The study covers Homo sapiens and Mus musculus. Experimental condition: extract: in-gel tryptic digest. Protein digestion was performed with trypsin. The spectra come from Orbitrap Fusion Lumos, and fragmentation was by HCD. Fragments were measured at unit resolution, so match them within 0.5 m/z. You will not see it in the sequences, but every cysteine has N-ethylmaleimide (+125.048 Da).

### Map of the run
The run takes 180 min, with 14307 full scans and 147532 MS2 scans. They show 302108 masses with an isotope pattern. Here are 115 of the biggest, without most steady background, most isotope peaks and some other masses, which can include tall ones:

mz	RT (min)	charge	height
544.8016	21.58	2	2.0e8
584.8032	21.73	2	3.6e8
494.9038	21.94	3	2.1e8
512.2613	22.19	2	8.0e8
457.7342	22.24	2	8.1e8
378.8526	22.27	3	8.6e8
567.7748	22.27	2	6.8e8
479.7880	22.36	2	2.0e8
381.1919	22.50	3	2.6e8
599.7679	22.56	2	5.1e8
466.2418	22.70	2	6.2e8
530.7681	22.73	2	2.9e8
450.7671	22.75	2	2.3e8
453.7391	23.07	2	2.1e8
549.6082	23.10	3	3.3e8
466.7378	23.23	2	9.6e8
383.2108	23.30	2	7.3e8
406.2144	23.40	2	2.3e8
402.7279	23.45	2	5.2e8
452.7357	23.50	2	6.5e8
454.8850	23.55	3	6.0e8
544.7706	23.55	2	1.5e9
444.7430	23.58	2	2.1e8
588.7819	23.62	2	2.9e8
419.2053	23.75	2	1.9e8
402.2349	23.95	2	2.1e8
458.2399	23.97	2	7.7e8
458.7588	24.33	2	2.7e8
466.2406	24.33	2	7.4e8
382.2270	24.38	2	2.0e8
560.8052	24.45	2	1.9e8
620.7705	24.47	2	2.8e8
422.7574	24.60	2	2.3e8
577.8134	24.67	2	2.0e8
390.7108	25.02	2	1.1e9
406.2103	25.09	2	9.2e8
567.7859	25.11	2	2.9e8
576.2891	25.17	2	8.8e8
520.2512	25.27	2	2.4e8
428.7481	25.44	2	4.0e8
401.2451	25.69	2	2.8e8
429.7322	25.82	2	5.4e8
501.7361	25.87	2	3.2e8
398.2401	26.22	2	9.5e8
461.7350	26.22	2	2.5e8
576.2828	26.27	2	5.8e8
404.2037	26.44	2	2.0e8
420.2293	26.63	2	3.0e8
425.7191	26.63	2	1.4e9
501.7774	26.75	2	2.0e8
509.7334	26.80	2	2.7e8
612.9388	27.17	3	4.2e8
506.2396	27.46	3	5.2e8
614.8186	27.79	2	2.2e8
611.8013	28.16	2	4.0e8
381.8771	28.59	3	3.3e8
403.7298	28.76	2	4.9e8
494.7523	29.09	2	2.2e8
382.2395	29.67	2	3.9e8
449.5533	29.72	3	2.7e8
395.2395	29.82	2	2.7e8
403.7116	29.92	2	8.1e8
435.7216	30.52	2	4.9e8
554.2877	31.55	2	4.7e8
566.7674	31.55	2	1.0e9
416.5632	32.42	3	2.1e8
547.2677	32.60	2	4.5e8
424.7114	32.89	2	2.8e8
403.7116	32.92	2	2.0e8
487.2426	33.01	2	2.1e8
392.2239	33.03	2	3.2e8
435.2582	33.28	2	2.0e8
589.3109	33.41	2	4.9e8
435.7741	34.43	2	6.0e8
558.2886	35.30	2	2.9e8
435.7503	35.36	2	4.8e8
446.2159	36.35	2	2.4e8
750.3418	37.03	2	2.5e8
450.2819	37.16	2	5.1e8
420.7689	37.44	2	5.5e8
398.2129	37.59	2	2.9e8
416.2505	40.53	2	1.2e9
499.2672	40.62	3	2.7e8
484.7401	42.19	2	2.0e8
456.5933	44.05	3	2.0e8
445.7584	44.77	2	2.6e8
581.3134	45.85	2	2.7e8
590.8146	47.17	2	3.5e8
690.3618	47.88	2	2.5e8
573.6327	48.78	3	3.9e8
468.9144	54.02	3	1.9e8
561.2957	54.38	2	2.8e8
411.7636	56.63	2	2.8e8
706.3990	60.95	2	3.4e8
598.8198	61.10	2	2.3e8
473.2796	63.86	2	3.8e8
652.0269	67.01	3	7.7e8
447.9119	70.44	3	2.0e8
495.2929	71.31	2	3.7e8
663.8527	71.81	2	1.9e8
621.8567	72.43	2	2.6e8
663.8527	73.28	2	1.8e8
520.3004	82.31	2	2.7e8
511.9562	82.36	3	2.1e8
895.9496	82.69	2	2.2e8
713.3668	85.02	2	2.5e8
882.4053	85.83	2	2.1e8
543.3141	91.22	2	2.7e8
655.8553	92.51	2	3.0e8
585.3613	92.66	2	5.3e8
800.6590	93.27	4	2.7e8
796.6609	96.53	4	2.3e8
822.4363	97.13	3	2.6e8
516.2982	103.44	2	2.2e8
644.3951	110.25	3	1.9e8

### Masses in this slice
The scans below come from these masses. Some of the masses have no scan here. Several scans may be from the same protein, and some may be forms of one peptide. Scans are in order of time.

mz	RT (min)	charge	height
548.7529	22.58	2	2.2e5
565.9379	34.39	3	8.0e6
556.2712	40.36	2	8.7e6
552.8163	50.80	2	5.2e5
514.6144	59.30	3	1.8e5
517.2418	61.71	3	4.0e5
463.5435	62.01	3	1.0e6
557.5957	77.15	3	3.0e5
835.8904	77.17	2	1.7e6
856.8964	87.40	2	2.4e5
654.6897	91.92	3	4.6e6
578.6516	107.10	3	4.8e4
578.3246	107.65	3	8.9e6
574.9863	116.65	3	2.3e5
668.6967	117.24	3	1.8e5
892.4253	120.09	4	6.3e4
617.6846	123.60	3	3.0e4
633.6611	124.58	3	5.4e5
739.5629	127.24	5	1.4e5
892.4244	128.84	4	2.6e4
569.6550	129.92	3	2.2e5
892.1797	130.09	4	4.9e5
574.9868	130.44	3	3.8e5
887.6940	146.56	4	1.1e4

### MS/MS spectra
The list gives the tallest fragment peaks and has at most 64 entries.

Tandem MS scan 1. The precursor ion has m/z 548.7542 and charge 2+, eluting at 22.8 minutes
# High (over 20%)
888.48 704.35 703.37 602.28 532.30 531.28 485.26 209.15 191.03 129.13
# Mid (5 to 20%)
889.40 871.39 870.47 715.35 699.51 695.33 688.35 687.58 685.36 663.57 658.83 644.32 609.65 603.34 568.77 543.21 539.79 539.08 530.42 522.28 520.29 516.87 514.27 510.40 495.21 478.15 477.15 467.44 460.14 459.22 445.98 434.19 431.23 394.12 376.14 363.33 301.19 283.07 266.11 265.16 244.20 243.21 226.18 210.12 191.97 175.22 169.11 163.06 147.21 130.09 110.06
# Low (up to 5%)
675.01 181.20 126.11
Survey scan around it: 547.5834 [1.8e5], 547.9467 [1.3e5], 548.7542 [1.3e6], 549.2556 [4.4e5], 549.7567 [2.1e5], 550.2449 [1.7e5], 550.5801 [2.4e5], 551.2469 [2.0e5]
Putative peptide: EGGQTAPASTR and a sodium ion in place of a proton (+21.982 Da), position not fixed by the fragments, probability 90%
From: Gelsolin (GSN, P06396, Homo sapiens)
Marked peaks:
| m/z | ion |
|---|---|
| 175.22 | y(1) |
| 363.33 | y(3) |
| 434.19 | y(4) |
| 531.28 | y(5) |
| 602.28 | y(6) |
| 703.37 | y(7) |
| 888.48 | y(9) |
| 209.15 | b(2) |
| 266.11 | b(3) |
| 394.12 | b(4) |
| 495.21 | b(5) |
| 514.27 | y(5)-NH3 |
| 685.36 | y(7)-H2O |
| 870.47 | y(9)-H2O |
| 191.03 | b(2)-H2O |
| 376.14 | b(4)-H2O |
| 477.15 | b(5)-H2O |
| 181.20 | a(2) |
| 539.79 | precursor-H2O²⁺ |
| 532.30 | y(5)+i |
| 603.34 | y(6)+i |
| 704.35 | y(7)+i |
| 889.40 | y(9)+i |

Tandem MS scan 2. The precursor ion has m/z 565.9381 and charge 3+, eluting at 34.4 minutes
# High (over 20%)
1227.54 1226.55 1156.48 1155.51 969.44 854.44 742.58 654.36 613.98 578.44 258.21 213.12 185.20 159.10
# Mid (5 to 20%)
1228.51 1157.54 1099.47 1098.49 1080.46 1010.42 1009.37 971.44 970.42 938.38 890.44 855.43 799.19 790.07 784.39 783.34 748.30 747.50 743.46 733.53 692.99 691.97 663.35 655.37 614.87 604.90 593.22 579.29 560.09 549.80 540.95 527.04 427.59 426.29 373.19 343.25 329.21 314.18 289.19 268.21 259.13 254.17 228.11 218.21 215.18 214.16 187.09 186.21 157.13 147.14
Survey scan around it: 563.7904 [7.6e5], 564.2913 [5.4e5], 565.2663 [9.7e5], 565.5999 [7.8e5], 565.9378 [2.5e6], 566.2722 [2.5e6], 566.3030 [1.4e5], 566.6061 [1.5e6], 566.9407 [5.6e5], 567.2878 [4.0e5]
Putative peptide: VLTGVAGEDAECHAAK, probability 99%
From: Importin-7 (IPO7, O95373, Homo sapiens)
Marked peaks:
| m/z | ion |
|---|---|
| 147.14 | y(1) |
| 218.21 | y(2) |
| 289.19 | y(3) |
| 426.29 | y(4) |
| 654.36 | y(5) |
| 783.34 | y(6) |
| 854.44 | y(7) |
| 969.44 | y(8) |
| 1098.49 | y(9) |
| 549.80 | y(9)²⁺ |
| 1155.51 | y(10) |
| 578.44 | y(10)²⁺ |
| 1226.55 | y(11) |
| 613.98 | y(11)²⁺ |
| 663.35 | y(12)²⁺ |
| 691.97 | y(13)²⁺ |
| 742.58 | y(14)²⁺ |
| 799.19 | y(15)²⁺ |
| 213.12 | b(2) |
| 314.18 | b(3) |
| 1080.46 | y(9)-H2O |
| 540.95 | y(9)-H2O²⁺ |
| 604.90 | y(11)-H2O²⁺ |
| 733.53 | y(14)-H2O²⁺ |
| 790.07 | y(15)-H2O²⁺ |
| 185.20 | a(2) |
| 343.25 | a(4) |
| 560.09 | precursor-H2O³⁺ |
| 655.37 | y(5)+i |
| 784.39 | y(6)+i |
| 855.43 | y(7)+i |
| 970.42 | y(8)+i |
| 1099.47 | y(9)+i |
| 1156.48 | y(10)+i |
| 1227.54 | y(11)+i |

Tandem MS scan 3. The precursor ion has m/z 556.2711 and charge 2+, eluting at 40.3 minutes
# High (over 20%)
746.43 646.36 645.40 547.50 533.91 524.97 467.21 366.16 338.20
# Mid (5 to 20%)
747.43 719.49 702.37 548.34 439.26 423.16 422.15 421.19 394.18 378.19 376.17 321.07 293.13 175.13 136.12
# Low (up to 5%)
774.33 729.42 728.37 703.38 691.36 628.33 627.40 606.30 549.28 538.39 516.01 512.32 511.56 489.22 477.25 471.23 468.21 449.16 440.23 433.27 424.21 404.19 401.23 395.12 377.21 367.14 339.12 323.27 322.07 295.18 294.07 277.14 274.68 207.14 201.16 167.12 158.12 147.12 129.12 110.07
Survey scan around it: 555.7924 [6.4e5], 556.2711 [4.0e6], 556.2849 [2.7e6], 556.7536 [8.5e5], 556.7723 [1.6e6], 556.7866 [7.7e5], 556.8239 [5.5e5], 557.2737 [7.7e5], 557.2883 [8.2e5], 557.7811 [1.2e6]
Putative peptide: CHTPPLYR, probability 99%
From: Large ribosomal subunit protein eL20 (RPL18A, Q02543, Homo sapiens)
Marked peaks:
| m/z | ion |
|---|---|
| 175.13 | y(1) |
| 548.34 | y(4) |
| 645.40 | y(5) |
| 746.43 | y(6) |
| 366.16 | b(2) |
| 467.21 | b(3) |
| 774.33 | b(6) |
| 158.12 | y(1)-NH3 |
| 627.40 | y(5)-H2O |
| 628.33 | y(5)-NH3 |
| 728.37 | y(6)-H2O |
| 729.42 | y(6)-NH3 |
| 449.16 | b(3)-H2O |
| 201.16 | a(1) |
| 439.26 | a(3) |
| 338.20 | y(2) or a(2) |
| 547.50 | precursor-H2O²⁺ |
| 110.07 | immonium H |
| 136.12 | immonium Y |
| 367.14 | b(2)+i |
| 468.21 | b(3)+i |
| 549.28 | y(4)+i |
| 646.36 | y(5)+i |
| 747.43 | y(6)+i |

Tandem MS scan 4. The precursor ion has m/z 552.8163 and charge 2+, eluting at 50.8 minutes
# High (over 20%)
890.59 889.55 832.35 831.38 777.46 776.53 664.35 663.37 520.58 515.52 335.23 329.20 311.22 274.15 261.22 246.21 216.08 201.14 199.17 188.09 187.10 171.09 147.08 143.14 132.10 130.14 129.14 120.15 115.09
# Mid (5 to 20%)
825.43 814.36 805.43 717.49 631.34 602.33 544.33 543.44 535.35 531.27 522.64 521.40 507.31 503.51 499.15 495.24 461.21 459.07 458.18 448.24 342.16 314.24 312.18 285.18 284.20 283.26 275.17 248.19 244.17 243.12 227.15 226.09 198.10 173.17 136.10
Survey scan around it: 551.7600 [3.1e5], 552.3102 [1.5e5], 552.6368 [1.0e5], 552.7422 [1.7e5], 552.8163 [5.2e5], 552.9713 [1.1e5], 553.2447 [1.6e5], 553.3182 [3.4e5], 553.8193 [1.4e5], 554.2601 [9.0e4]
Putative peptide: NTLLSQISTK, probability 98%
From: Golgin subfamily B member 1 (GOLGB1, Q14789, Homo sapiens)
Marked peaks:
| m/z | ion |
|---|---|
| 147.08 | y(1) |
| 248.19 | y(2) |
| 335.23 | y(3) |
| 448.24 | y(4) |
| 663.37 | y(6) |
| 776.53 | y(7) |
| 889.55 | y(8) |
| 216.08 | b(2) |
| 329.20 | b(3) |
| 129.14 | y(1)-H2O |
| 198.10 | b(2)-H2O |
| 199.17 | b(2)-NH3 |
| 311.22 | b(3)-H2O |
| 664.35 | y(6)+i |
| 777.46 | y(7)+i |
| 890.59 | y(8)+i |

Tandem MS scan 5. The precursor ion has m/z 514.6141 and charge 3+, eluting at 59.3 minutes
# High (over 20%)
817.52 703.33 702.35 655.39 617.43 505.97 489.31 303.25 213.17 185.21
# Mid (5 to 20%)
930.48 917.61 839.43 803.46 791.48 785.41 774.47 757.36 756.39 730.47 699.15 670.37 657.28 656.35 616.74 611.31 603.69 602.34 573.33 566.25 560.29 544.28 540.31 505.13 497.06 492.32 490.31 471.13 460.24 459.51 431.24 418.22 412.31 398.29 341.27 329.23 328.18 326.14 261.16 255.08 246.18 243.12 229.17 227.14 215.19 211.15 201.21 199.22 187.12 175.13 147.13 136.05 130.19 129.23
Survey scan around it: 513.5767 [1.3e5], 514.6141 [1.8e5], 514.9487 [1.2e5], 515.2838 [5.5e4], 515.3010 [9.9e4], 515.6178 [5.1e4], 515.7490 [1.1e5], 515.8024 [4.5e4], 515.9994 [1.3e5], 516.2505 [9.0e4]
Putative peptide: (ac)-KQLQDIATLADQR, probability 15% or K(ac)QLQDIATLADQR, probability 15%
From: Importin-7 (IPO7, O95373, Homo sapiens), if the peptide is right
Marked peaks (first sequence):
| m/z | ion |
|---|---|
| 175.13 | y(1) |
| 303.25 | y(2) |
| 418.22 | y(3) |
| 489.31 | y(4) |
| 602.34 | y(5) |
| 703.33 | y(6) |
| 774.47 | y(7) |
| 412.31 | b(3) |
| 540.31 | b(4) |
| 655.39 | b(5) |
| 328.18 | b(5)²⁺ |
| 839.43 | b(7) |
| 490.31 | y(4)+i |

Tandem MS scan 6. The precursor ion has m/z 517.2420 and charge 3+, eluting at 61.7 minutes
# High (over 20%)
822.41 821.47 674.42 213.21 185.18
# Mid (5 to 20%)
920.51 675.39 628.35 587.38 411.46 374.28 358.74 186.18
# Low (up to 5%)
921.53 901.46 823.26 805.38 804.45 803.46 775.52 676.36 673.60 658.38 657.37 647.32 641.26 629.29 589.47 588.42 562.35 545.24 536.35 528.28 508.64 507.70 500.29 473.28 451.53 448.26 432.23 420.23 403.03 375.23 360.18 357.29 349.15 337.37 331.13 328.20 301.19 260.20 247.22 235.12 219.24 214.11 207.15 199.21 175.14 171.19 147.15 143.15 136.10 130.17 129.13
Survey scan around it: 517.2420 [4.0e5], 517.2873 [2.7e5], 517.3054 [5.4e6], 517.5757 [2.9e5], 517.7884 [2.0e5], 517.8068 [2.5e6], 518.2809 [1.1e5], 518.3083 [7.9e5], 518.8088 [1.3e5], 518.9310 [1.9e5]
Putative peptide: EQDYLCHVYVR, probability 90%
From: Synaptobrevin homolog YKT6 (YKT6, O15498, Homo sapiens)
Marked peaks:
| m/z | ion |
|---|---|
| 337.37 | y(5)²⁺ |
| 420.23 | y(3)-NH3 |
| 136.10 | immonium Y |

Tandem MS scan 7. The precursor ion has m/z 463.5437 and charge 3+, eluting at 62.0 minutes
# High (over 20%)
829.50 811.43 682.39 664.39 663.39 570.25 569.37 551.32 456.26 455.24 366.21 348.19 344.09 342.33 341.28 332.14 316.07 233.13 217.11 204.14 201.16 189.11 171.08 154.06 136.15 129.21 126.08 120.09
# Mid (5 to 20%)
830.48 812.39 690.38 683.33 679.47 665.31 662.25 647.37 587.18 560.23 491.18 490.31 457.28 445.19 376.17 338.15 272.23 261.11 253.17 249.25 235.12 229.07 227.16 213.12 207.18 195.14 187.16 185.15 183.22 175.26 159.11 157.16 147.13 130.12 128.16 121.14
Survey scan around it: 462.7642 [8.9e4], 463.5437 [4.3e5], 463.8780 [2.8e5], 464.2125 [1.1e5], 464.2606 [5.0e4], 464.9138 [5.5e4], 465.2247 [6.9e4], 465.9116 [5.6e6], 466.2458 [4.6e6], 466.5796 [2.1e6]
Putative peptide: SEDCFILDHGK, probability 99%
From: Gelsolin (GSN, P06396, Homo sapiens)
Marked peaks:
| m/z | ion |
|---|---|
| 147.13 | y(1) |
| 204.14 | y(2) |
| 341.28 | y(3) |
| 456.26 | y(4) |
| 569.37 | y(5) |
| 682.39 | y(6) |
| 829.50 | y(7) |
| 217.11 | b(2) |
| 332.14 | b(3) |
| 560.23 | b(4) |
| 129.21 | y(1)-H2O |
| 187.16 | y(2)-NH3 |
| 189.11 | a(2) |
| 120.09 | immonium F |
| 457.28 | y(4)+i |
| 570.25 | y(5)+i |
| 683.33 | y(6)+i |
| 830.48 | y(7)+i |

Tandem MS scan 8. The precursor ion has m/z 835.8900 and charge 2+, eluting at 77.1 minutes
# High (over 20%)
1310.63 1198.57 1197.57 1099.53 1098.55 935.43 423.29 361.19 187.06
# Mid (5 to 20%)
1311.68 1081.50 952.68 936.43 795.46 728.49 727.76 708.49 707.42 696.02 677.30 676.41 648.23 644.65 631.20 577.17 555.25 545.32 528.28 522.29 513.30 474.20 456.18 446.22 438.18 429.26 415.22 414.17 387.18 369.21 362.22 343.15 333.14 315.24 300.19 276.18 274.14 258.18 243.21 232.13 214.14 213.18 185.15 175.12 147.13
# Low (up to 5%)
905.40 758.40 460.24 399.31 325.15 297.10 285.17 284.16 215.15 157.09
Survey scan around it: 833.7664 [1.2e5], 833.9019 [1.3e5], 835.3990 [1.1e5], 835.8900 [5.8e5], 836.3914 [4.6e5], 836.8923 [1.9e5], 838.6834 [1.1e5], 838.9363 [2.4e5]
Putative peptide: SSGEIVYCGQVFEK, probability 99%
From: Large ribosomal subunit protein eL20 (RPL18A, Q02543, Homo sapiens)
Marked peaks:
| m/z | ion |
|---|---|
| 276.18 | y(2) |
| 423.29 | y(3) |
| 522.29 | y(4) |
| 707.42 | y(6) |
| 935.43 | y(7) |
| 1098.55 | y(8) |
| 1197.57 | y(9) |
| 1310.63 | y(10) |
| 175.12 | b(2) |
| 232.13 | b(3) |
| 361.19 | b(4) |
| 474.20 | b(5) |
| 258.18 | y(2)-H2O |
| 1081.50 | y(8)-NH3 |
| 157.09 | b(2)-H2O |
| 214.14 | b(3)-H2O |
| 343.15 | b(4)-H2O |
| 456.18 | b(5)-H2O |
| 555.25 | b(6)-H2O |
| 333.14 | a(4) |
| 446.22 | a(5) |
| 545.32 | a(6) |
| 147.13 | y(1) or a(2) |
| 362.22 | b(4)+i |
| 708.49 | y(6)+i |
| 936.43 | y(7)+i |
| 1099.53 | y(8)+i |
| 1198.57 | y(9)+i |
| 1311.68 | y(10)+i |

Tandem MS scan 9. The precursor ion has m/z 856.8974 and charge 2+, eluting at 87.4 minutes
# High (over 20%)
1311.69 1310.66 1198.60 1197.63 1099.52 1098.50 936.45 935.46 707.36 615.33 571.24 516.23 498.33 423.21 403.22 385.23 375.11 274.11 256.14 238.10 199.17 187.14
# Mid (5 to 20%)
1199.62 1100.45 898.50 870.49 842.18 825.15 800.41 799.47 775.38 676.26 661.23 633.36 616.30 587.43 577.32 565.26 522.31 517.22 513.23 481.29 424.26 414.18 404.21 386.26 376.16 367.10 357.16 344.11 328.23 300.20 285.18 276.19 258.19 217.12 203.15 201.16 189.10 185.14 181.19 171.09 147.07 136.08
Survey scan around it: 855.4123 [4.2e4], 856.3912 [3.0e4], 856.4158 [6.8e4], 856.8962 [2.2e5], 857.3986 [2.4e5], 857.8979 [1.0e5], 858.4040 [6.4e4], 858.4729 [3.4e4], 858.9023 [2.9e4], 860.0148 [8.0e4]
Against scan 8, the neutral mass is about 42.01 Da heavier. Shared peaks include scan 8's y(2), y(3), y(4), y(6), y(7), y(8), y(9) and y(10). Moved by the same mass: scan 8's b(2) to 217.12, b(3) to 274.11, b(4) to 403.22, b(5) to 516.23.
Putative peptide: (ac)-SSGEIVYCGQVFEK, probability 80%
From: Large ribosomal subunit protein eL20 (RPL18A, Q02543, Homo sapiens), if the peptide is right
Marked peaks:
| m/z | ion |
|---|---|
| 147.07 | y(1) |
| 276.19 | y(2) |
| 423.21 | y(3) |
| 522.31 | y(4) |
| 707.36 | y(6) |
| 935.46 | y(7) |
| 1098.50 | y(8) |
| 1197.63 | y(9) |
| 1310.66 | y(10) |
| 217.12 | b(2) |
| 274.11 | b(3) |
| 403.22 | b(4) |
| 516.23 | b(5) |
| 615.33 | b(6) |
| 258.19 | y(2)-H2O |
| 633.36 | y(5)-NH3 |
| 199.17 | b(2)-H2O |
| 256.14 | b(3)-H2O |
| 385.23 | b(4)-H2O |
| 498.33 | b(5)-H2O |
| 189.10 | a(2) |
| 375.11 | a(4) |
| 136.08 | immonium Y |
| 386.26 | b(4)-H2O+i |
| 404.21 | b(4)+i |
| 424.26 | y(3)+i |
| 936.45 | y(7)+i |
| 1099.52 | y(8)+i |
| 1198.60 | y(9)+i |
| 1311.69 | y(10)+i |

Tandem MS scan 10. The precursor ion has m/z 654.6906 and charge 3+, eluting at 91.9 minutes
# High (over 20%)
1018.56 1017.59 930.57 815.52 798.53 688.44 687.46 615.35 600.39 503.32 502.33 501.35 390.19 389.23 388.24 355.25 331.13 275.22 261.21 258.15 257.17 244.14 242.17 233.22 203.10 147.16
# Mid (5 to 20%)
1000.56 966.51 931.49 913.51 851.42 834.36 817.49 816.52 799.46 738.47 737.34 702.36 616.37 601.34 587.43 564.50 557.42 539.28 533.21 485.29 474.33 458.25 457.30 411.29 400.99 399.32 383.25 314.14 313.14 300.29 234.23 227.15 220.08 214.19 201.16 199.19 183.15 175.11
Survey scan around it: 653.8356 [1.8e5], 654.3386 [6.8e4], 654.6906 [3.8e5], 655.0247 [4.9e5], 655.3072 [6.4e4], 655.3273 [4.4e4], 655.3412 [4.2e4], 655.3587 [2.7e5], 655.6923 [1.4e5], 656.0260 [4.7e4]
Putative peptide: FIQLLSDQSDQSVLIQK, probability 99%
From: Importin-7 (IPO7, O95373, Homo sapiens)
Marked peaks:
| m/z | ion |
|---|---|
| 147.16 | y(1) |
| 275.22 | y(2) |
| 388.24 | y(3) |
| 501.35 | y(4) |
| 600.39 | y(5) |
| 687.46 | y(6) |
| 815.52 | y(7) |
| 930.57 | y(8) |
| 1017.59 | y(9) |
| 851.42 | y(15)²⁺ |
| 261.21 | b(2) |
| 389.23 | b(3) |
| 502.33 | b(4) |
| 615.35 | b(5) |
| 702.36 | b(6) |
| 257.17 | y(2)-H2O |
| 258.15 | y(2)-NH3 |
| 798.53 | y(7)-NH3 |
| 913.51 | y(8)-NH3 |
| 1000.56 | y(9)-NH3 |
| 485.29 | b(4)-NH3 |
| 233.22 | a(2) |
| 474.33 | a(4) |
| 587.43 | a(5) |
| 390.19 | b(3)+i |
| 503.32 | b(4)+i |
| 601.34 | y(5)+i |
| 616.37 | b(5)+i |
| 688.44 | y(6)+i |
| 816.52 | y(7)+i |
| 931.49 | y(8)+i |
| 1018.56 | y(9)+i |

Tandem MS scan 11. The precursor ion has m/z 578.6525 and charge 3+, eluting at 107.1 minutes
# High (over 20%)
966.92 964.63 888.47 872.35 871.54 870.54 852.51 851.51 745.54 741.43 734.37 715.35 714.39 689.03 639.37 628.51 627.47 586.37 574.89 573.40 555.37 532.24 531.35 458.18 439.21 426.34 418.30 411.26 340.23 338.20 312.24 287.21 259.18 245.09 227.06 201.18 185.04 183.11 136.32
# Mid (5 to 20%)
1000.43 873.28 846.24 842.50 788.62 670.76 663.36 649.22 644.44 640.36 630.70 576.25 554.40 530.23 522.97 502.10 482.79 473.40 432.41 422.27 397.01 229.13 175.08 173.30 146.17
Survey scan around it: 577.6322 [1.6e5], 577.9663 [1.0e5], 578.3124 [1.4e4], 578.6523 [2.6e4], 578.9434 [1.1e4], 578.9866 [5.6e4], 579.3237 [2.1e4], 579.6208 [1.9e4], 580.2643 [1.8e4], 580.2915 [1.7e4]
Putative peptide: EN(deam)IVEAIIHSPELIR, probability 98%
From: Importin-7 (IPO7, O95373, Homo sapiens)
Marked peaks:
| m/z | ion |
|---|---|
| 175.08 | y(1) |
| 201.18 | y(3)²⁺ |
| 627.47 | y(5) |
| 714.39 | y(6) |
| 851.51 | y(7) |
| 426.34 | y(7)²⁺ |
| 964.63 | y(8) |
| 482.79 | y(8)²⁺ |
| 574.89 | y(10)²⁺ |
| 689.03 | y(12)²⁺ |
| 745.54 | y(13)²⁺ |
| 245.09 | b(2) |
| 586.37 | b(5) |
| 554.40 | b(10)²⁺ |
| 227.06 | b(2)-H2O |
| 340.23 | b(3)-H2O |
| 439.21 | b(4)-H2O |
| 639.37 | y(11)²⁺ or b(6)-H2O |

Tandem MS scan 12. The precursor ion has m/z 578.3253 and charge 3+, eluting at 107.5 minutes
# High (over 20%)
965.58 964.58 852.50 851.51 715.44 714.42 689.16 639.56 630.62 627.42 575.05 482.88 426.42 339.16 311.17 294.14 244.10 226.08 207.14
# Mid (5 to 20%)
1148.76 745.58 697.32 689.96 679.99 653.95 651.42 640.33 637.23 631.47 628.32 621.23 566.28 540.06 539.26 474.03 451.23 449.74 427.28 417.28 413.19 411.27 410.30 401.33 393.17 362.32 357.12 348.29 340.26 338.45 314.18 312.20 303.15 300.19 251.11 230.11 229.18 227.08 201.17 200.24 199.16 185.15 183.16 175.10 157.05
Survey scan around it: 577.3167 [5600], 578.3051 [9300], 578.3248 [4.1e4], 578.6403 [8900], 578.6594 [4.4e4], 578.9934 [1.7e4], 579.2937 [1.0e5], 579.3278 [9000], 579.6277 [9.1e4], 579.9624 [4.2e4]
Relative to scan 11, the neutral mass is about 0.98 Da lighter. Shared peaks include that scan's y(6), y(7), y(7)²⁺, y(8), y(8)²⁺, y(10)²⁺, y(12)²⁺ and y(13)²⁺.
Putative peptide: ENIVEAIIHSPELIR, probability 99%
From: Importin-7 (IPO7, O95373, Homo sapiens)
Marked peaks:
| m/z | ion |
|---|---|
| 175.10 | y(1) |
| 401.33 | y(3) |
| 201.17 | y(3)²⁺ |
| 627.42 | y(5) |
| 314.18 | y(5)²⁺ |
| 714.42 | y(6) |
| 851.51 | y(7) |
| 426.42 | y(7)²⁺ |
| 964.58 | y(8) |
| 482.88 | y(8)²⁺ |
| 539.26 | y(9)²⁺ |
| 1148.76 | y(10) |
| 575.05 | y(10)²⁺ |
| 639.56 | y(11)²⁺ |
| 689.16 | y(12)²⁺ |
| 745.58 | y(13)²⁺ |
| 244.10 | b(2) |
| 357.12 | b(3) |
| 697.32 | y(6)-NH3 |
| 417.28 | y(7)-H2O²⁺ |
| 226.08 | b(2)-H2O |
| 339.16 | b(3)-H2O |
| 628.32 | y(5)+i |
| 715.44 | y(6)+i |
| 852.50 | y(7)+i |
| 965.58 | y(8)+i |

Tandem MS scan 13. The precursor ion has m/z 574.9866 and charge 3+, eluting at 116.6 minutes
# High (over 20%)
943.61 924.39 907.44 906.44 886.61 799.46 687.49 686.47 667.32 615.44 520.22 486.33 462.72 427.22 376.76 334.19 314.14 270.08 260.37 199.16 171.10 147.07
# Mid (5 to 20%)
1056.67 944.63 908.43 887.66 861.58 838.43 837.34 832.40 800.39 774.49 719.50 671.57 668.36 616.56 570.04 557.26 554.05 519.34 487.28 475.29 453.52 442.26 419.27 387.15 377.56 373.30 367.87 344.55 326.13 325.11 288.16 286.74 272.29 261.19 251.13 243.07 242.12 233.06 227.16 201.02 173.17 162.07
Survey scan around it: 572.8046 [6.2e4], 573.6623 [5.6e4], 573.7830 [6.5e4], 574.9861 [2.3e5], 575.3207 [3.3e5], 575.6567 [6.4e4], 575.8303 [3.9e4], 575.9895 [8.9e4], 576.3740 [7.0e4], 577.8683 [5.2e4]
Putative peptide: (+26)-DGALHM(ox)IGSLAEILLK, probability 80%
From: Importin-7 (IPO7, O95373, Homo sapiens), if the peptide is right
Marked peaks:
| m/z | ion |
|---|---|
| 147.07 | y(1) |
| 260.37 | y(2) |
| 373.30 | y(3) |
| 486.33 | y(4) |
| 615.44 | y(5) |
| 686.47 | y(6) |
| 799.46 | y(7) |
| 886.61 | y(8) |
| 943.61 | y(9) |
| 1056.67 | y(10) |
| 199.16 | b(2) |
| 270.08 | b(3) |
| 520.22 | b(5) |
| 667.32 | b(6) |
| 334.19 | b(6)²⁺ |
| 837.34 | b(8) |
| 419.27 | b(8)²⁺ |
| 924.39 | b(9) |
| 462.72 | b(9)²⁺ |
| 519.34 | b(10)²⁺ |
| 906.44 | b(9)-H2O |
| 171.10 | a(2) |
| 242.12 | a(3) or y(2)-H2O |
| 487.28 | y(4)+i |
| 616.56 | y(5)+i |
| 687.49 | y(6)+i |
| 800.39 | y(7)+i |
| 887.66 | y(8)+i |
| 944.63 | y(9)+i |

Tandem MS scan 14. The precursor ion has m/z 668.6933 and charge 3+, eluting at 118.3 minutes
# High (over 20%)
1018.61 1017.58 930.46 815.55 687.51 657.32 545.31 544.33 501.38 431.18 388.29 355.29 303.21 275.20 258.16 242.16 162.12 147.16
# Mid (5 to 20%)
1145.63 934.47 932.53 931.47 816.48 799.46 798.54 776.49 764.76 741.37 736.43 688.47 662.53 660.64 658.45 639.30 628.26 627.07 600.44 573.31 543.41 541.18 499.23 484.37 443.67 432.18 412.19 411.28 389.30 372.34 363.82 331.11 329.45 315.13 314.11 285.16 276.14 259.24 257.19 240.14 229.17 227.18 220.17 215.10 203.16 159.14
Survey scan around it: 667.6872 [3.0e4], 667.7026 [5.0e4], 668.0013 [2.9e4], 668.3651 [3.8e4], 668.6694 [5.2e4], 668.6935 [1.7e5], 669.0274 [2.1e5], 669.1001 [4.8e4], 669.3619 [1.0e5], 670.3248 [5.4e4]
Against scan 10, the neutral mass is about 42.01 Da heavier. Shared peaks include that scan's y(1), y(2), y(3), y(4), y(5), y(6), y(7) and y(9). Shifted by that mass: scan 10's b(2) to 303.21, b(3) to 431.18, b(4) to 544.33, b(5) to 657.32.
Putative peptide: (ac)-FIQLLSDQSDQSVLIQK, probability 85%
From: Importin-7 (IPO7, O95373, Homo sapiens)
Marked peaks:
| m/z | ion |
|---|---|
| 147.16 | y(1) |
| 275.20 | y(2) |
| 388.29 | y(3) |
| 501.38 | y(4) |
| 600.44 | y(5) |
| 687.51 | y(6) |
| 815.55 | y(7) |
| 1017.58 | y(9) |
| 1145.63 | y(10) |
| 573.31 | y(10)²⁺ |
| 303.21 | b(2) |
| 431.18 | b(3) |
| 544.33 | b(4) |
| 657.32 | b(5) |
| 257.19 | y(2)-H2O |
| 258.16 | y(2)-NH3 |
| 484.37 | y(4)-NH3 |
| 798.54 | y(7)-NH3 |
| 285.16 | b(2)-H2O |
| 162.12 | a(1) |
| 389.30 | y(3)+i |
| 432.18 | b(3)+i |
| 545.31 | b(4)+i |
| 658.45 | b(5)+i |
| 688.47 | y(6)+i |
| 799.46 | y(7)-NH3+i |
| 816.48 | y(7)+i |
| 1018.61 | y(9)+i |

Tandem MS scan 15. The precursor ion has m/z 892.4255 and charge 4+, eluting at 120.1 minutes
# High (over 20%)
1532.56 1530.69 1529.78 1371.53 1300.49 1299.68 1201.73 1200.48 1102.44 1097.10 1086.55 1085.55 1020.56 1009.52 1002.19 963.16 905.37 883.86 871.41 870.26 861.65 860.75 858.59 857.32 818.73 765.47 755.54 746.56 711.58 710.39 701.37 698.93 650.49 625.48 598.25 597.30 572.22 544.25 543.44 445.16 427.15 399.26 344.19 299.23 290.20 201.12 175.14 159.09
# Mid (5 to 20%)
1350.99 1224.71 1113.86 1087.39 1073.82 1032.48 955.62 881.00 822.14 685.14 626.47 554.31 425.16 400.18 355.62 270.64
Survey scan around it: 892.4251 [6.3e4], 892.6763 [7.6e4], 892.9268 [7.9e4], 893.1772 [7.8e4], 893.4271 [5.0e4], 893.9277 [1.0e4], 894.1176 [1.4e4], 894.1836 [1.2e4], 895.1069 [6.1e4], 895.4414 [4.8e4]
Putative peptide: FPNNVEPVTNHFITQWLN(deam)DVDCFLGLHDR, probability 90%
From: Importin-7 (IPO7, O95373, Homo sapiens)
Marked peaks:
| m/z | ion |
|---|---|
| 175.14 | y(1) |
| 290.20 | y(2) |
| 427.15 | y(3) |
| 270.64 | y(4)²⁺ |
| 597.30 | y(5) |
| 299.23 | y(5)²⁺ |
| 710.39 | y(6) |
| 355.62 | y(6)²⁺ |
| 857.32 | y(7) |
| 1085.55 | y(8) |
| 543.44 | y(8)²⁺ |
| 1200.48 | y(9) |
| 1299.68 | y(10) |
| 650.49 | y(10)²⁺ |
| 1529.78 | y(12) |
| 765.47 | y(12)²⁺ |
| 822.14 | y(13)²⁺ |
| 1032.48 | y(25)³⁺ |
| 572.22 | b(5) |
| 701.37 | b(6) |
| 625.48 | b(11)²⁺ |
| 698.93 | b(12)²⁺ |
| 755.54 | b(13)²⁺ |
| 870.26 | b(15)²⁺ |
| 963.16 | b(16)²⁺ |
| 1020.56 | y(16)-H2O²⁺ |
| 554.31 | b(5)-H2O |
| 445.16 | a(4) |
| 544.25 | a(5) |
| 159.09 | immonium W |
| 598.25 | y(5)+i |
| 711.58 | y(6)+i |
| 1086.55 | y(8)+i |
| 1300.49 | y(10)+i |
| 1530.69 | y(12)+i |

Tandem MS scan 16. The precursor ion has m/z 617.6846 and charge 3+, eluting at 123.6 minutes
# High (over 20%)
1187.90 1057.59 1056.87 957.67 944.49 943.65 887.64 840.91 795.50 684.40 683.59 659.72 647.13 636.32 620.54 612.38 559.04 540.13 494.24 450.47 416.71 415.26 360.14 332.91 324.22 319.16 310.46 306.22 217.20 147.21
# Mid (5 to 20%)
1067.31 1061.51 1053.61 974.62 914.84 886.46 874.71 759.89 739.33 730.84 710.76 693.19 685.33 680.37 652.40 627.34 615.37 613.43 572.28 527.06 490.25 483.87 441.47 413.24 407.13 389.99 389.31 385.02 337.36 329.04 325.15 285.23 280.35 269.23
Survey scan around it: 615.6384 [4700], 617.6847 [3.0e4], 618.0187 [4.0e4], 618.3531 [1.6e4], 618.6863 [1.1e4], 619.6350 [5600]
Putative peptide: (ac)-KDGALHMIGSLAEILLK, probability 85%
From: Importin-7 (IPO7, O95373, Homo sapiens)
Marked peaks:
| m/z | ion |
|---|---|
| 147.21 | y(1) |
| 615.37 | y(5) |
| 943.65 | y(9) |
| 1056.87 | y(10) |
| 1187.90 | y(11) |
| 332.91 | b(6)²⁺ |
| 795.50 | b(7) |
| 527.06 | b(10)²⁺ |
| 683.59 | b(13)²⁺ |
| 269.23 | b(2)-NH3 |

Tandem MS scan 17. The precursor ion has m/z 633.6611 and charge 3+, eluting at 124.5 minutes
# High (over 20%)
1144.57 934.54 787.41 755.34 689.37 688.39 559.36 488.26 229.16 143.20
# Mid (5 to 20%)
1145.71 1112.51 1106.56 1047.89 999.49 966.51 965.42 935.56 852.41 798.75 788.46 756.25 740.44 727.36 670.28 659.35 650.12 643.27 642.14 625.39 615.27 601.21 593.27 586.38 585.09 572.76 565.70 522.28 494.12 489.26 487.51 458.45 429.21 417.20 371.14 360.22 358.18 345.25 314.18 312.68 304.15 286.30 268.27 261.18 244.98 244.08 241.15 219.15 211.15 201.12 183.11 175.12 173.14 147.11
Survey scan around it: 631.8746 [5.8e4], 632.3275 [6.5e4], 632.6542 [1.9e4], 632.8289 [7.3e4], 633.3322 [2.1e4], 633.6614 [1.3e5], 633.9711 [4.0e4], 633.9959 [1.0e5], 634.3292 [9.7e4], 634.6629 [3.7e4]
Putative peptide: GIDQCIPLFVEAALER, probability 99%
From: Importin-7 (IPO7, O95373, Homo sapiens)
Marked peaks:
| m/z | ion |
|---|---|
| 175.12 | y(1) |
| 304.15 | y(2) |
| 417.20 | y(3) |
| 488.26 | y(4) |
| 559.36 | y(5) |
| 688.39 | y(6) |
| 787.41 | y(7) |
| 934.54 | y(8) |
| 1144.57 | y(10) |
| 572.76 | y(10)²⁺ |
| 755.34 | b(6) |
| 852.41 | b(7) |
| 965.42 | b(8) |
| 1112.51 | b(9) |
| 143.20 | a(2) |
| 727.36 | a(6) |
| 489.26 | y(4)+i |
| 689.37 | y(6)+i |
| 756.25 | b(6)+i |
| 788.46 | y(7)+i |
| 935.56 | y(8)+i |
| 966.51 | b(8)+i |
| 1145.71 | y(10)+i |

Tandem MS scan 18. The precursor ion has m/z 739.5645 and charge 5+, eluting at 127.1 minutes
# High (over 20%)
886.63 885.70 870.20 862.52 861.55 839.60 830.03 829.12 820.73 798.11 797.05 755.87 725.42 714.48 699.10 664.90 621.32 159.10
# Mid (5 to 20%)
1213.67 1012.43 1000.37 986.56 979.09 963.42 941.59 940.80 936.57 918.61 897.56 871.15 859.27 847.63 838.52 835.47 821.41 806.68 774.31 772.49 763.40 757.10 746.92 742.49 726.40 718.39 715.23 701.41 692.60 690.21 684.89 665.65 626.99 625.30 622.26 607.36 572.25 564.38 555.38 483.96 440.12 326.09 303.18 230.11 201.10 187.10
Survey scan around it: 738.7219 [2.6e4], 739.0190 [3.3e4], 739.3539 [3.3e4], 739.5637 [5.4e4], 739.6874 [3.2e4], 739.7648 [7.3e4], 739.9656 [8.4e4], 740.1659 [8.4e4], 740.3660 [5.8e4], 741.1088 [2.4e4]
Against scan 15, this peptide measures about 127.11 Da heavier. Shared peaks include scan 15's b(5), b(6), b(11)²⁺, b(12)²⁺, b(13)²⁺, b(15)²⁺ and b(16)²⁺. Moved by the same mass, divided by the ion's charge: that scan's y(8)²⁺ to 607.36 (y(9)²⁺ here), y(10)²⁺ to 714.48 (y(11)²⁺ here), y(12)²⁺ to 829.12 (y(13)²⁺ here), y(13)²⁺ to 885.70 (y(14)²⁺ here).
Putative peptide: FPNNVEPVTNHFITQWLNDVDCFLGLHDRK, probability 99%
From: Importin-7 (IPO7, O95373, Homo sapiens)
Marked peaks:
| m/z | ion |
|---|---|
| 303.18 | y(2) |
| 555.38 | y(4) |
| 725.42 | y(6) |
| 838.52 | y(7) |
| 1213.67 | y(9) |
| 607.36 | y(9)²⁺ |
| 664.90 | y(10)²⁺ |
| 714.48 | y(11)²⁺ |
| 829.12 | y(13)²⁺ |
| 885.70 | y(14)²⁺ |
| 572.25 | b(5) |
| 701.41 | b(6) |
| 897.56 | b(8) |
| 625.30 | b(11)²⁺ |
| 699.10 | b(12)²⁺ |
| 755.87 | b(13)²⁺ |
| 870.20 | b(15)²⁺ |
| 963.42 | b(16)²⁺ |
| 821.41 | y(7)-NH3 |
| 159.10 | immonium W |
| 726.40 | y(6)+i |

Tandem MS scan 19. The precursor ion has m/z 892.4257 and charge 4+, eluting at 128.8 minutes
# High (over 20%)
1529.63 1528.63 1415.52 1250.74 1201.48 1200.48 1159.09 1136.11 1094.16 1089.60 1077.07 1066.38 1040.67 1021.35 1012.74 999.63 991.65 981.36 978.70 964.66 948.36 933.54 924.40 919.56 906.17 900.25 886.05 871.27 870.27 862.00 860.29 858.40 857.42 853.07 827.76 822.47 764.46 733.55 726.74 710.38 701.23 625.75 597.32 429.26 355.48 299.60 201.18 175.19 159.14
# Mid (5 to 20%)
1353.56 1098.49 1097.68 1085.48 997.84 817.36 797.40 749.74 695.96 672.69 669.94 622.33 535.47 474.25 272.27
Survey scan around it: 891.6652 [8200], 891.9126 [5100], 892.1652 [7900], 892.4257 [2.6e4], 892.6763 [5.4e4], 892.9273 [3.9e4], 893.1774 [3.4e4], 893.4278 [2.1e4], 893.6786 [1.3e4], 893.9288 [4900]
Putative peptide: FPNN(deam)VEPVTNHFITQWLNDVDCFLGLHDR, probability 35% or FPN(deam)NVEPVTNHFITQWLNDVDCFLGLHDR, probability 35% or FPNNVEPVTN(deam)HFITQWLNDVDCFLGLHDR, probability 10%
From: Importin-7 (IPO7, O95373, Homo sapiens)
Marked peaks (first sequence):
| m/z | ion |
|---|---|
| 175.19 | y(1) |
| 597.32 | y(5) |
| 299.60 | y(5)²⁺ |
| 710.38 | y(6) |
| 857.42 | y(7) |
| 429.26 | y(7)²⁺ |
| 1200.48 | y(9) |
| 1528.63 | y(12) |
| 978.70 | y(15)²⁺ |
| 1159.09 | y(18)²⁺ |
| 474.25 | b(4) |
| 625.75 | b(11)²⁺ |
| 870.27 | b(15)²⁺ |
| 1077.07 | b(18)²⁺ |
| 981.36 | b(9)-H2O |
| 797.40 | b(14)-H2O²⁺ |
| 159.14 | immonium W |
| 1201.48 | y(9)+i |
| 1529.63 | y(12)+i |

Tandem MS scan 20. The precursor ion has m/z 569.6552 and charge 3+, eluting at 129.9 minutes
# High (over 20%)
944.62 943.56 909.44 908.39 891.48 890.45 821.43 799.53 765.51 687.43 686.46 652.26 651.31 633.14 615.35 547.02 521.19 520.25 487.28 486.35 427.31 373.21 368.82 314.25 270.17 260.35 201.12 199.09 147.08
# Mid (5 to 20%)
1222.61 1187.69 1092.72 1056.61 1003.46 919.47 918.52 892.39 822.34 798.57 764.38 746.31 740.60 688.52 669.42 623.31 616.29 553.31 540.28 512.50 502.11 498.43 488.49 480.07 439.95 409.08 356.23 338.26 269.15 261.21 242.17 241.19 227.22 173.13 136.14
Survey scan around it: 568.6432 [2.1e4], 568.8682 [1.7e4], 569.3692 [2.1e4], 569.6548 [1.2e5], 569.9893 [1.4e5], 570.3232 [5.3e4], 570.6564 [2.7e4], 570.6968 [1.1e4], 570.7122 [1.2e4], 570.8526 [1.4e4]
Against scan 16, this peptide measures about 144.09 Da lighter. The peaks in common include scan 16's y(1), y(5), y(9), y(10) and y(11). Shifted by that mass: scan 16's b(7) to 651.31 (b(6) here).
Putative peptide: (+26)-DGALHMIGSLAEILLK, probability 80%
From: Importin-7 (IPO7, O95373, Homo sapiens), if the peptide is right
Marked peaks:
| m/z | ion |
|---|---|
| 147.08 | y(1) |
| 260.35 | y(2) |
| 373.21 | y(3) |
| 486.35 | y(4) |
| 615.35 | y(5) |
| 686.46 | y(6) |
| 799.53 | y(7) |
| 943.56 | y(9) |
| 1056.61 | y(10) |
| 1187.69 | y(11) |
| 199.09 | b(2) |
| 270.17 | b(3) |
| 520.25 | b(5) |
| 651.31 | b(6) |
| 764.38 | b(7) |
| 821.43 | b(8) |
| 908.39 | b(9) |
| 547.02 | b(11)²⁺ |
| 356.23 | y(3)-NH3 |
| 669.42 | y(6)-NH3 |
| 890.45 | b(9)-H2O |
| 1003.46 | b(10)-H2O |
| 623.31 | a(6) |
| 242.17 | y(2)-H2O or a(3) |
| 521.19 | b(5)+i |
| 616.29 | y(5)+i |
| 687.43 | y(6)+i |
| 822.34 | b(8)+i |
| 944.62 | y(9)+i |

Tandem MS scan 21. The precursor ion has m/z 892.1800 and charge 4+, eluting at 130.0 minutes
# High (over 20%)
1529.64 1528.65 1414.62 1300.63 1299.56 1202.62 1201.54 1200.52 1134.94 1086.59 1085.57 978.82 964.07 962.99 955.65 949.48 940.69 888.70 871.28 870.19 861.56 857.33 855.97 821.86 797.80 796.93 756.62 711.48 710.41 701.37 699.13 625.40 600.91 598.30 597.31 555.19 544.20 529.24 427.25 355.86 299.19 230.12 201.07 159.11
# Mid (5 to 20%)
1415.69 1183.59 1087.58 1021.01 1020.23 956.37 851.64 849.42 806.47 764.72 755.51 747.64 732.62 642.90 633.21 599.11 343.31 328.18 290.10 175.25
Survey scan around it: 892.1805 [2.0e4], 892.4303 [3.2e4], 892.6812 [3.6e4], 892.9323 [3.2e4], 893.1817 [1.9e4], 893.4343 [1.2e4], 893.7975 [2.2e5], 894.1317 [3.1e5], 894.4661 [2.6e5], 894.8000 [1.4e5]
Compared with scan 15, the neutral mass is about 0.98 Da lighter. Shared peaks include that scan's y(3), y(5), y(5)²⁺, y(6), y(6)²⁺, y(7), y(9) and y(10).
Putative peptide: FPNNVEPVTNHFITQWLNDVDCFLGLHDR, probability 99%
From: Importin-7 (IPO7, O95373, Homo sapiens)
Marked peaks:
| m/z | ion |
|---|---|
| 175.25 | y(1) |
| 290.10 | y(2) |
| 427.25 | y(3) |
| 597.31 | y(5) |
| 299.19 | y(5)²⁺ |
| 710.41 | y(6) |
| 355.86 | y(6)²⁺ |
| 857.33 | y(7) |
| 1200.52 | y(9) |
| 600.91 | y(9)²⁺ |
| 1299.56 | y(10) |
| 1414.62 | y(11) |
| 1528.65 | y(12) |
| 978.82 | y(15)²⁺ |
| 701.37 | b(6) |
| 625.40 | b(11)²⁺ |
| 699.13 | b(12)²⁺ |
| 755.51 | b(13)²⁺ |
| 870.19 | b(15)²⁺ |
| 962.99 | b(16)²⁺ |
| 1183.59 | b(20)²⁺ |
| 555.19 | b(5)-NH3 |
| 796.93 | b(14)-H2O²⁺ |
| 1085.57 | y(8) or y(17)²⁺ |
| 159.11 | immonium W |
| 598.30 | y(5)+i |
| 711.48 | y(6)+i |
| 1300.63 | y(10)+i |
| 1415.69 | y(11)+i |
| 1529.64 | y(12)+i |

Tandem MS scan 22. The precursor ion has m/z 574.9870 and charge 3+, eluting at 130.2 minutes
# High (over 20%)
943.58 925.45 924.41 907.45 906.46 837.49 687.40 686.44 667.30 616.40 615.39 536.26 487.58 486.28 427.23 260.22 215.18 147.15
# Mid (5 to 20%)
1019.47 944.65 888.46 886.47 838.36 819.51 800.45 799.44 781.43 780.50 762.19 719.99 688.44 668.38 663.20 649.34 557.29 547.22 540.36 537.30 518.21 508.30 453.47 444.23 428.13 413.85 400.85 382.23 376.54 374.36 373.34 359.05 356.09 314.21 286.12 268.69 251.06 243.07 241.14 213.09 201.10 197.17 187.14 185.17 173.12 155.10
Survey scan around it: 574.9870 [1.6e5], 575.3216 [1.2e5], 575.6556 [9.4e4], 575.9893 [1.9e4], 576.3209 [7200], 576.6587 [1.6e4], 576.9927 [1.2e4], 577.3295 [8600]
Against scan 16, the neutral mass is about 128.09 Da lighter. Recurring here: scan 16's y(1), y(5) and y(9). Moved by the same mass, divided by the ion's charge: scan 16's b(6)²⁺ to 268.69 (b(5)²⁺ here), b(7) to 667.30 (b(6) here).
Putative peptide: (ac)-DGALHMIGSLAEILLK, probability 75%
From: Importin-7 (IPO7, O95373, Homo sapiens), if the peptide is right
Marked peaks:
| m/z | ion |
|---|---|
| 147.15 | y(1) |
| 260.22 | y(2) |
| 373.34 | y(3) |
| 486.28 | y(4) |
| 615.39 | y(5) |
| 686.44 | y(6) |
| 799.44 | y(7) |
| 943.58 | y(9) |
| 663.20 | y(12)²⁺ |
| 215.18 | b(2) |
| 286.12 | b(3) |
| 536.26 | b(5) |
| 268.69 | b(5)²⁺ |
| 667.30 | b(6) |
| 837.49 | b(8) |
| 924.41 | b(9) |
| 518.21 | b(5)-H2O |
| 649.34 | b(6)-H2O |
| 906.46 | b(9)-H2O |
| 1019.47 | b(10)-H2O |
| 508.30 | a(5) |
| 187.14 | y(3)²⁺ or a(2) |
| 537.30 | b(5)+i |
| 668.38 | b(6)+i |
| 687.40 | y(6)+i |
| 838.36 | b(8)+i |
| 907.45 | b(9)-H2O+i |
| 944.65 | y(9)+i |

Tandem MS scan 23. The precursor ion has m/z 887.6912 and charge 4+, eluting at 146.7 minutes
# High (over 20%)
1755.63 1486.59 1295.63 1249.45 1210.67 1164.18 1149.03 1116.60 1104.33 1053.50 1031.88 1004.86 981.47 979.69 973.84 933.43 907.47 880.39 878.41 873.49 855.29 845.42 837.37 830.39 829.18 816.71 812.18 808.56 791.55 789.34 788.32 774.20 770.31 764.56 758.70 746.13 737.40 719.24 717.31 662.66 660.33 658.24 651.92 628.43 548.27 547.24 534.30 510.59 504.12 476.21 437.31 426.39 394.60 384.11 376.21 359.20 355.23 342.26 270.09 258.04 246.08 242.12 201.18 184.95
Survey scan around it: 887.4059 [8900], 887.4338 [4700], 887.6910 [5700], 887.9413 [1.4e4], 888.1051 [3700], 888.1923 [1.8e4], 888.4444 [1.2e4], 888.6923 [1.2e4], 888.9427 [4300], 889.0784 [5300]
Putative peptide: (ac)-FQSAAIGALQEASEAYLVGLFEDTNLCAIHAK, probability 90%
From: Histone H3.3 (H3-3A, P84243, Homo sapiens) (or a close relative)
Marked peaks:
| m/z | ion |
|---|---|
| 355.23 | y(3) |
| 880.39 | y(7) |
| 1210.67 | y(10) |
| 1486.59 | y(12) |
| 1755.63 | y(15) |
| 1116.60 | y(19)²⁺ |
| 476.21 | b(4) |
| 547.24 | b(5) |
| 660.33 | b(6) |
| 717.31 | b(7) |
| 788.32 | b(8) |
| 1031.88 | b(20)²⁺ |

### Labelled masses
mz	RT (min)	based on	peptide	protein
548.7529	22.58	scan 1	EGGQTAPASTR + a sodium ion in place of a proton (+21.982 Da) (site open)	GSN
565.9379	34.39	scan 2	VLTGVAGEDAECHAAK	IPO7
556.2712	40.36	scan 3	CHTPPLYR	RPL18A
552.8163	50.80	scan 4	NTLLSQISTK	GOLGB1
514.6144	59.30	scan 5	(ac)-KQLQDIATLADQR (only a guess)	IPO7, if the peptide is right
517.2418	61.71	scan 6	EQDYLCHVYVR	YKT6
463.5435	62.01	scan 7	SEDCFILDHGK	GSN
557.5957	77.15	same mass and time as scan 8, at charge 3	SSGEIVYCGQVFEK	RPL18A
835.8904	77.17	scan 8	SSGEIVYCGQVFEK	RPL18A
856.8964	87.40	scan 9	(ac)-SSGEIVYCGQVFEK (uncertain)	RPL18A, if the peptide is right
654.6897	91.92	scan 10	FIQLLSDQSDQSVLIQK	IPO7
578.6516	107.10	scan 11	EN(deam)IVEAIIHSPELIR	IPO7
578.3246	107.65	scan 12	ENIVEAIIHSPELIR	IPO7
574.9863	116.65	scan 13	(+26)-DGALHM(ox)IGSLAEILLK (uncertain)	IPO7, if the peptide is right
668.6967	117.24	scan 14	(ac)-FIQLLSDQSDQSVLIQK	IPO7
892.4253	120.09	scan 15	FPNNVEPVTNHFITQWLN(deam)DVDCFLGLHDR	IPO7
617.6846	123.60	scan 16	(ac)-KDGALHMIGSLAEILLK	IPO7
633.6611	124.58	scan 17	GIDQCIPLFVEAALER	IPO7
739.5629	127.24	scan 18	FPNNVEPVTNHFITQWLNDVDCFLGLHDRK	IPO7
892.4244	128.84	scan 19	FPNN(deam)VEPVTNHFITQWLNDVDCFLGLHDR (site uncertain)	IPO7
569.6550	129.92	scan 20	(+26)-DGALHMIGSLAEILLK (uncertain)	IPO7, if the peptide is right
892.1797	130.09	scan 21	FPNNVEPVTNHFITQWLNDVDCFLGLHDR	IPO7
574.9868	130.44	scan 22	(ac)-DGALHMIGSLAEILLK (uncertain)	IPO7, if the peptide is right
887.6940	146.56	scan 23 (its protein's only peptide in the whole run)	(ac)-FQSAAIGALQEASEAYLVGLFEDTNLCAIHAK	H3-3A (or a close relative) (rests on one peptide)

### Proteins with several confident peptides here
- Scans 1 and 7: 2 peptides of Gelsolin (GSN, P06396, Homo sapiens). These scans cover residues 328-338 and 554-564 of its 782 residues.
- Scans 2, 10, 11, 12, 14, 15, 16, 17, 18, 19 and 21: 7 peptides of Importin-7 (IPO7, O95373, Homo sapiens). These scans cover residues 93-107, 185-201, 429-445, 725-740, 753-768 and 806-835 of its 1038 residues. Scans 5, 13, 20 and 22 may belong here too.
- Scans 3 and 8: 2 peptides of Large ribosomal subunit protein eL20 (RPL18A, Q02543, Homo sapiens). These scans cover residues 22-29 and 57-70 of its 176 residues. Scan 9 may belong here too.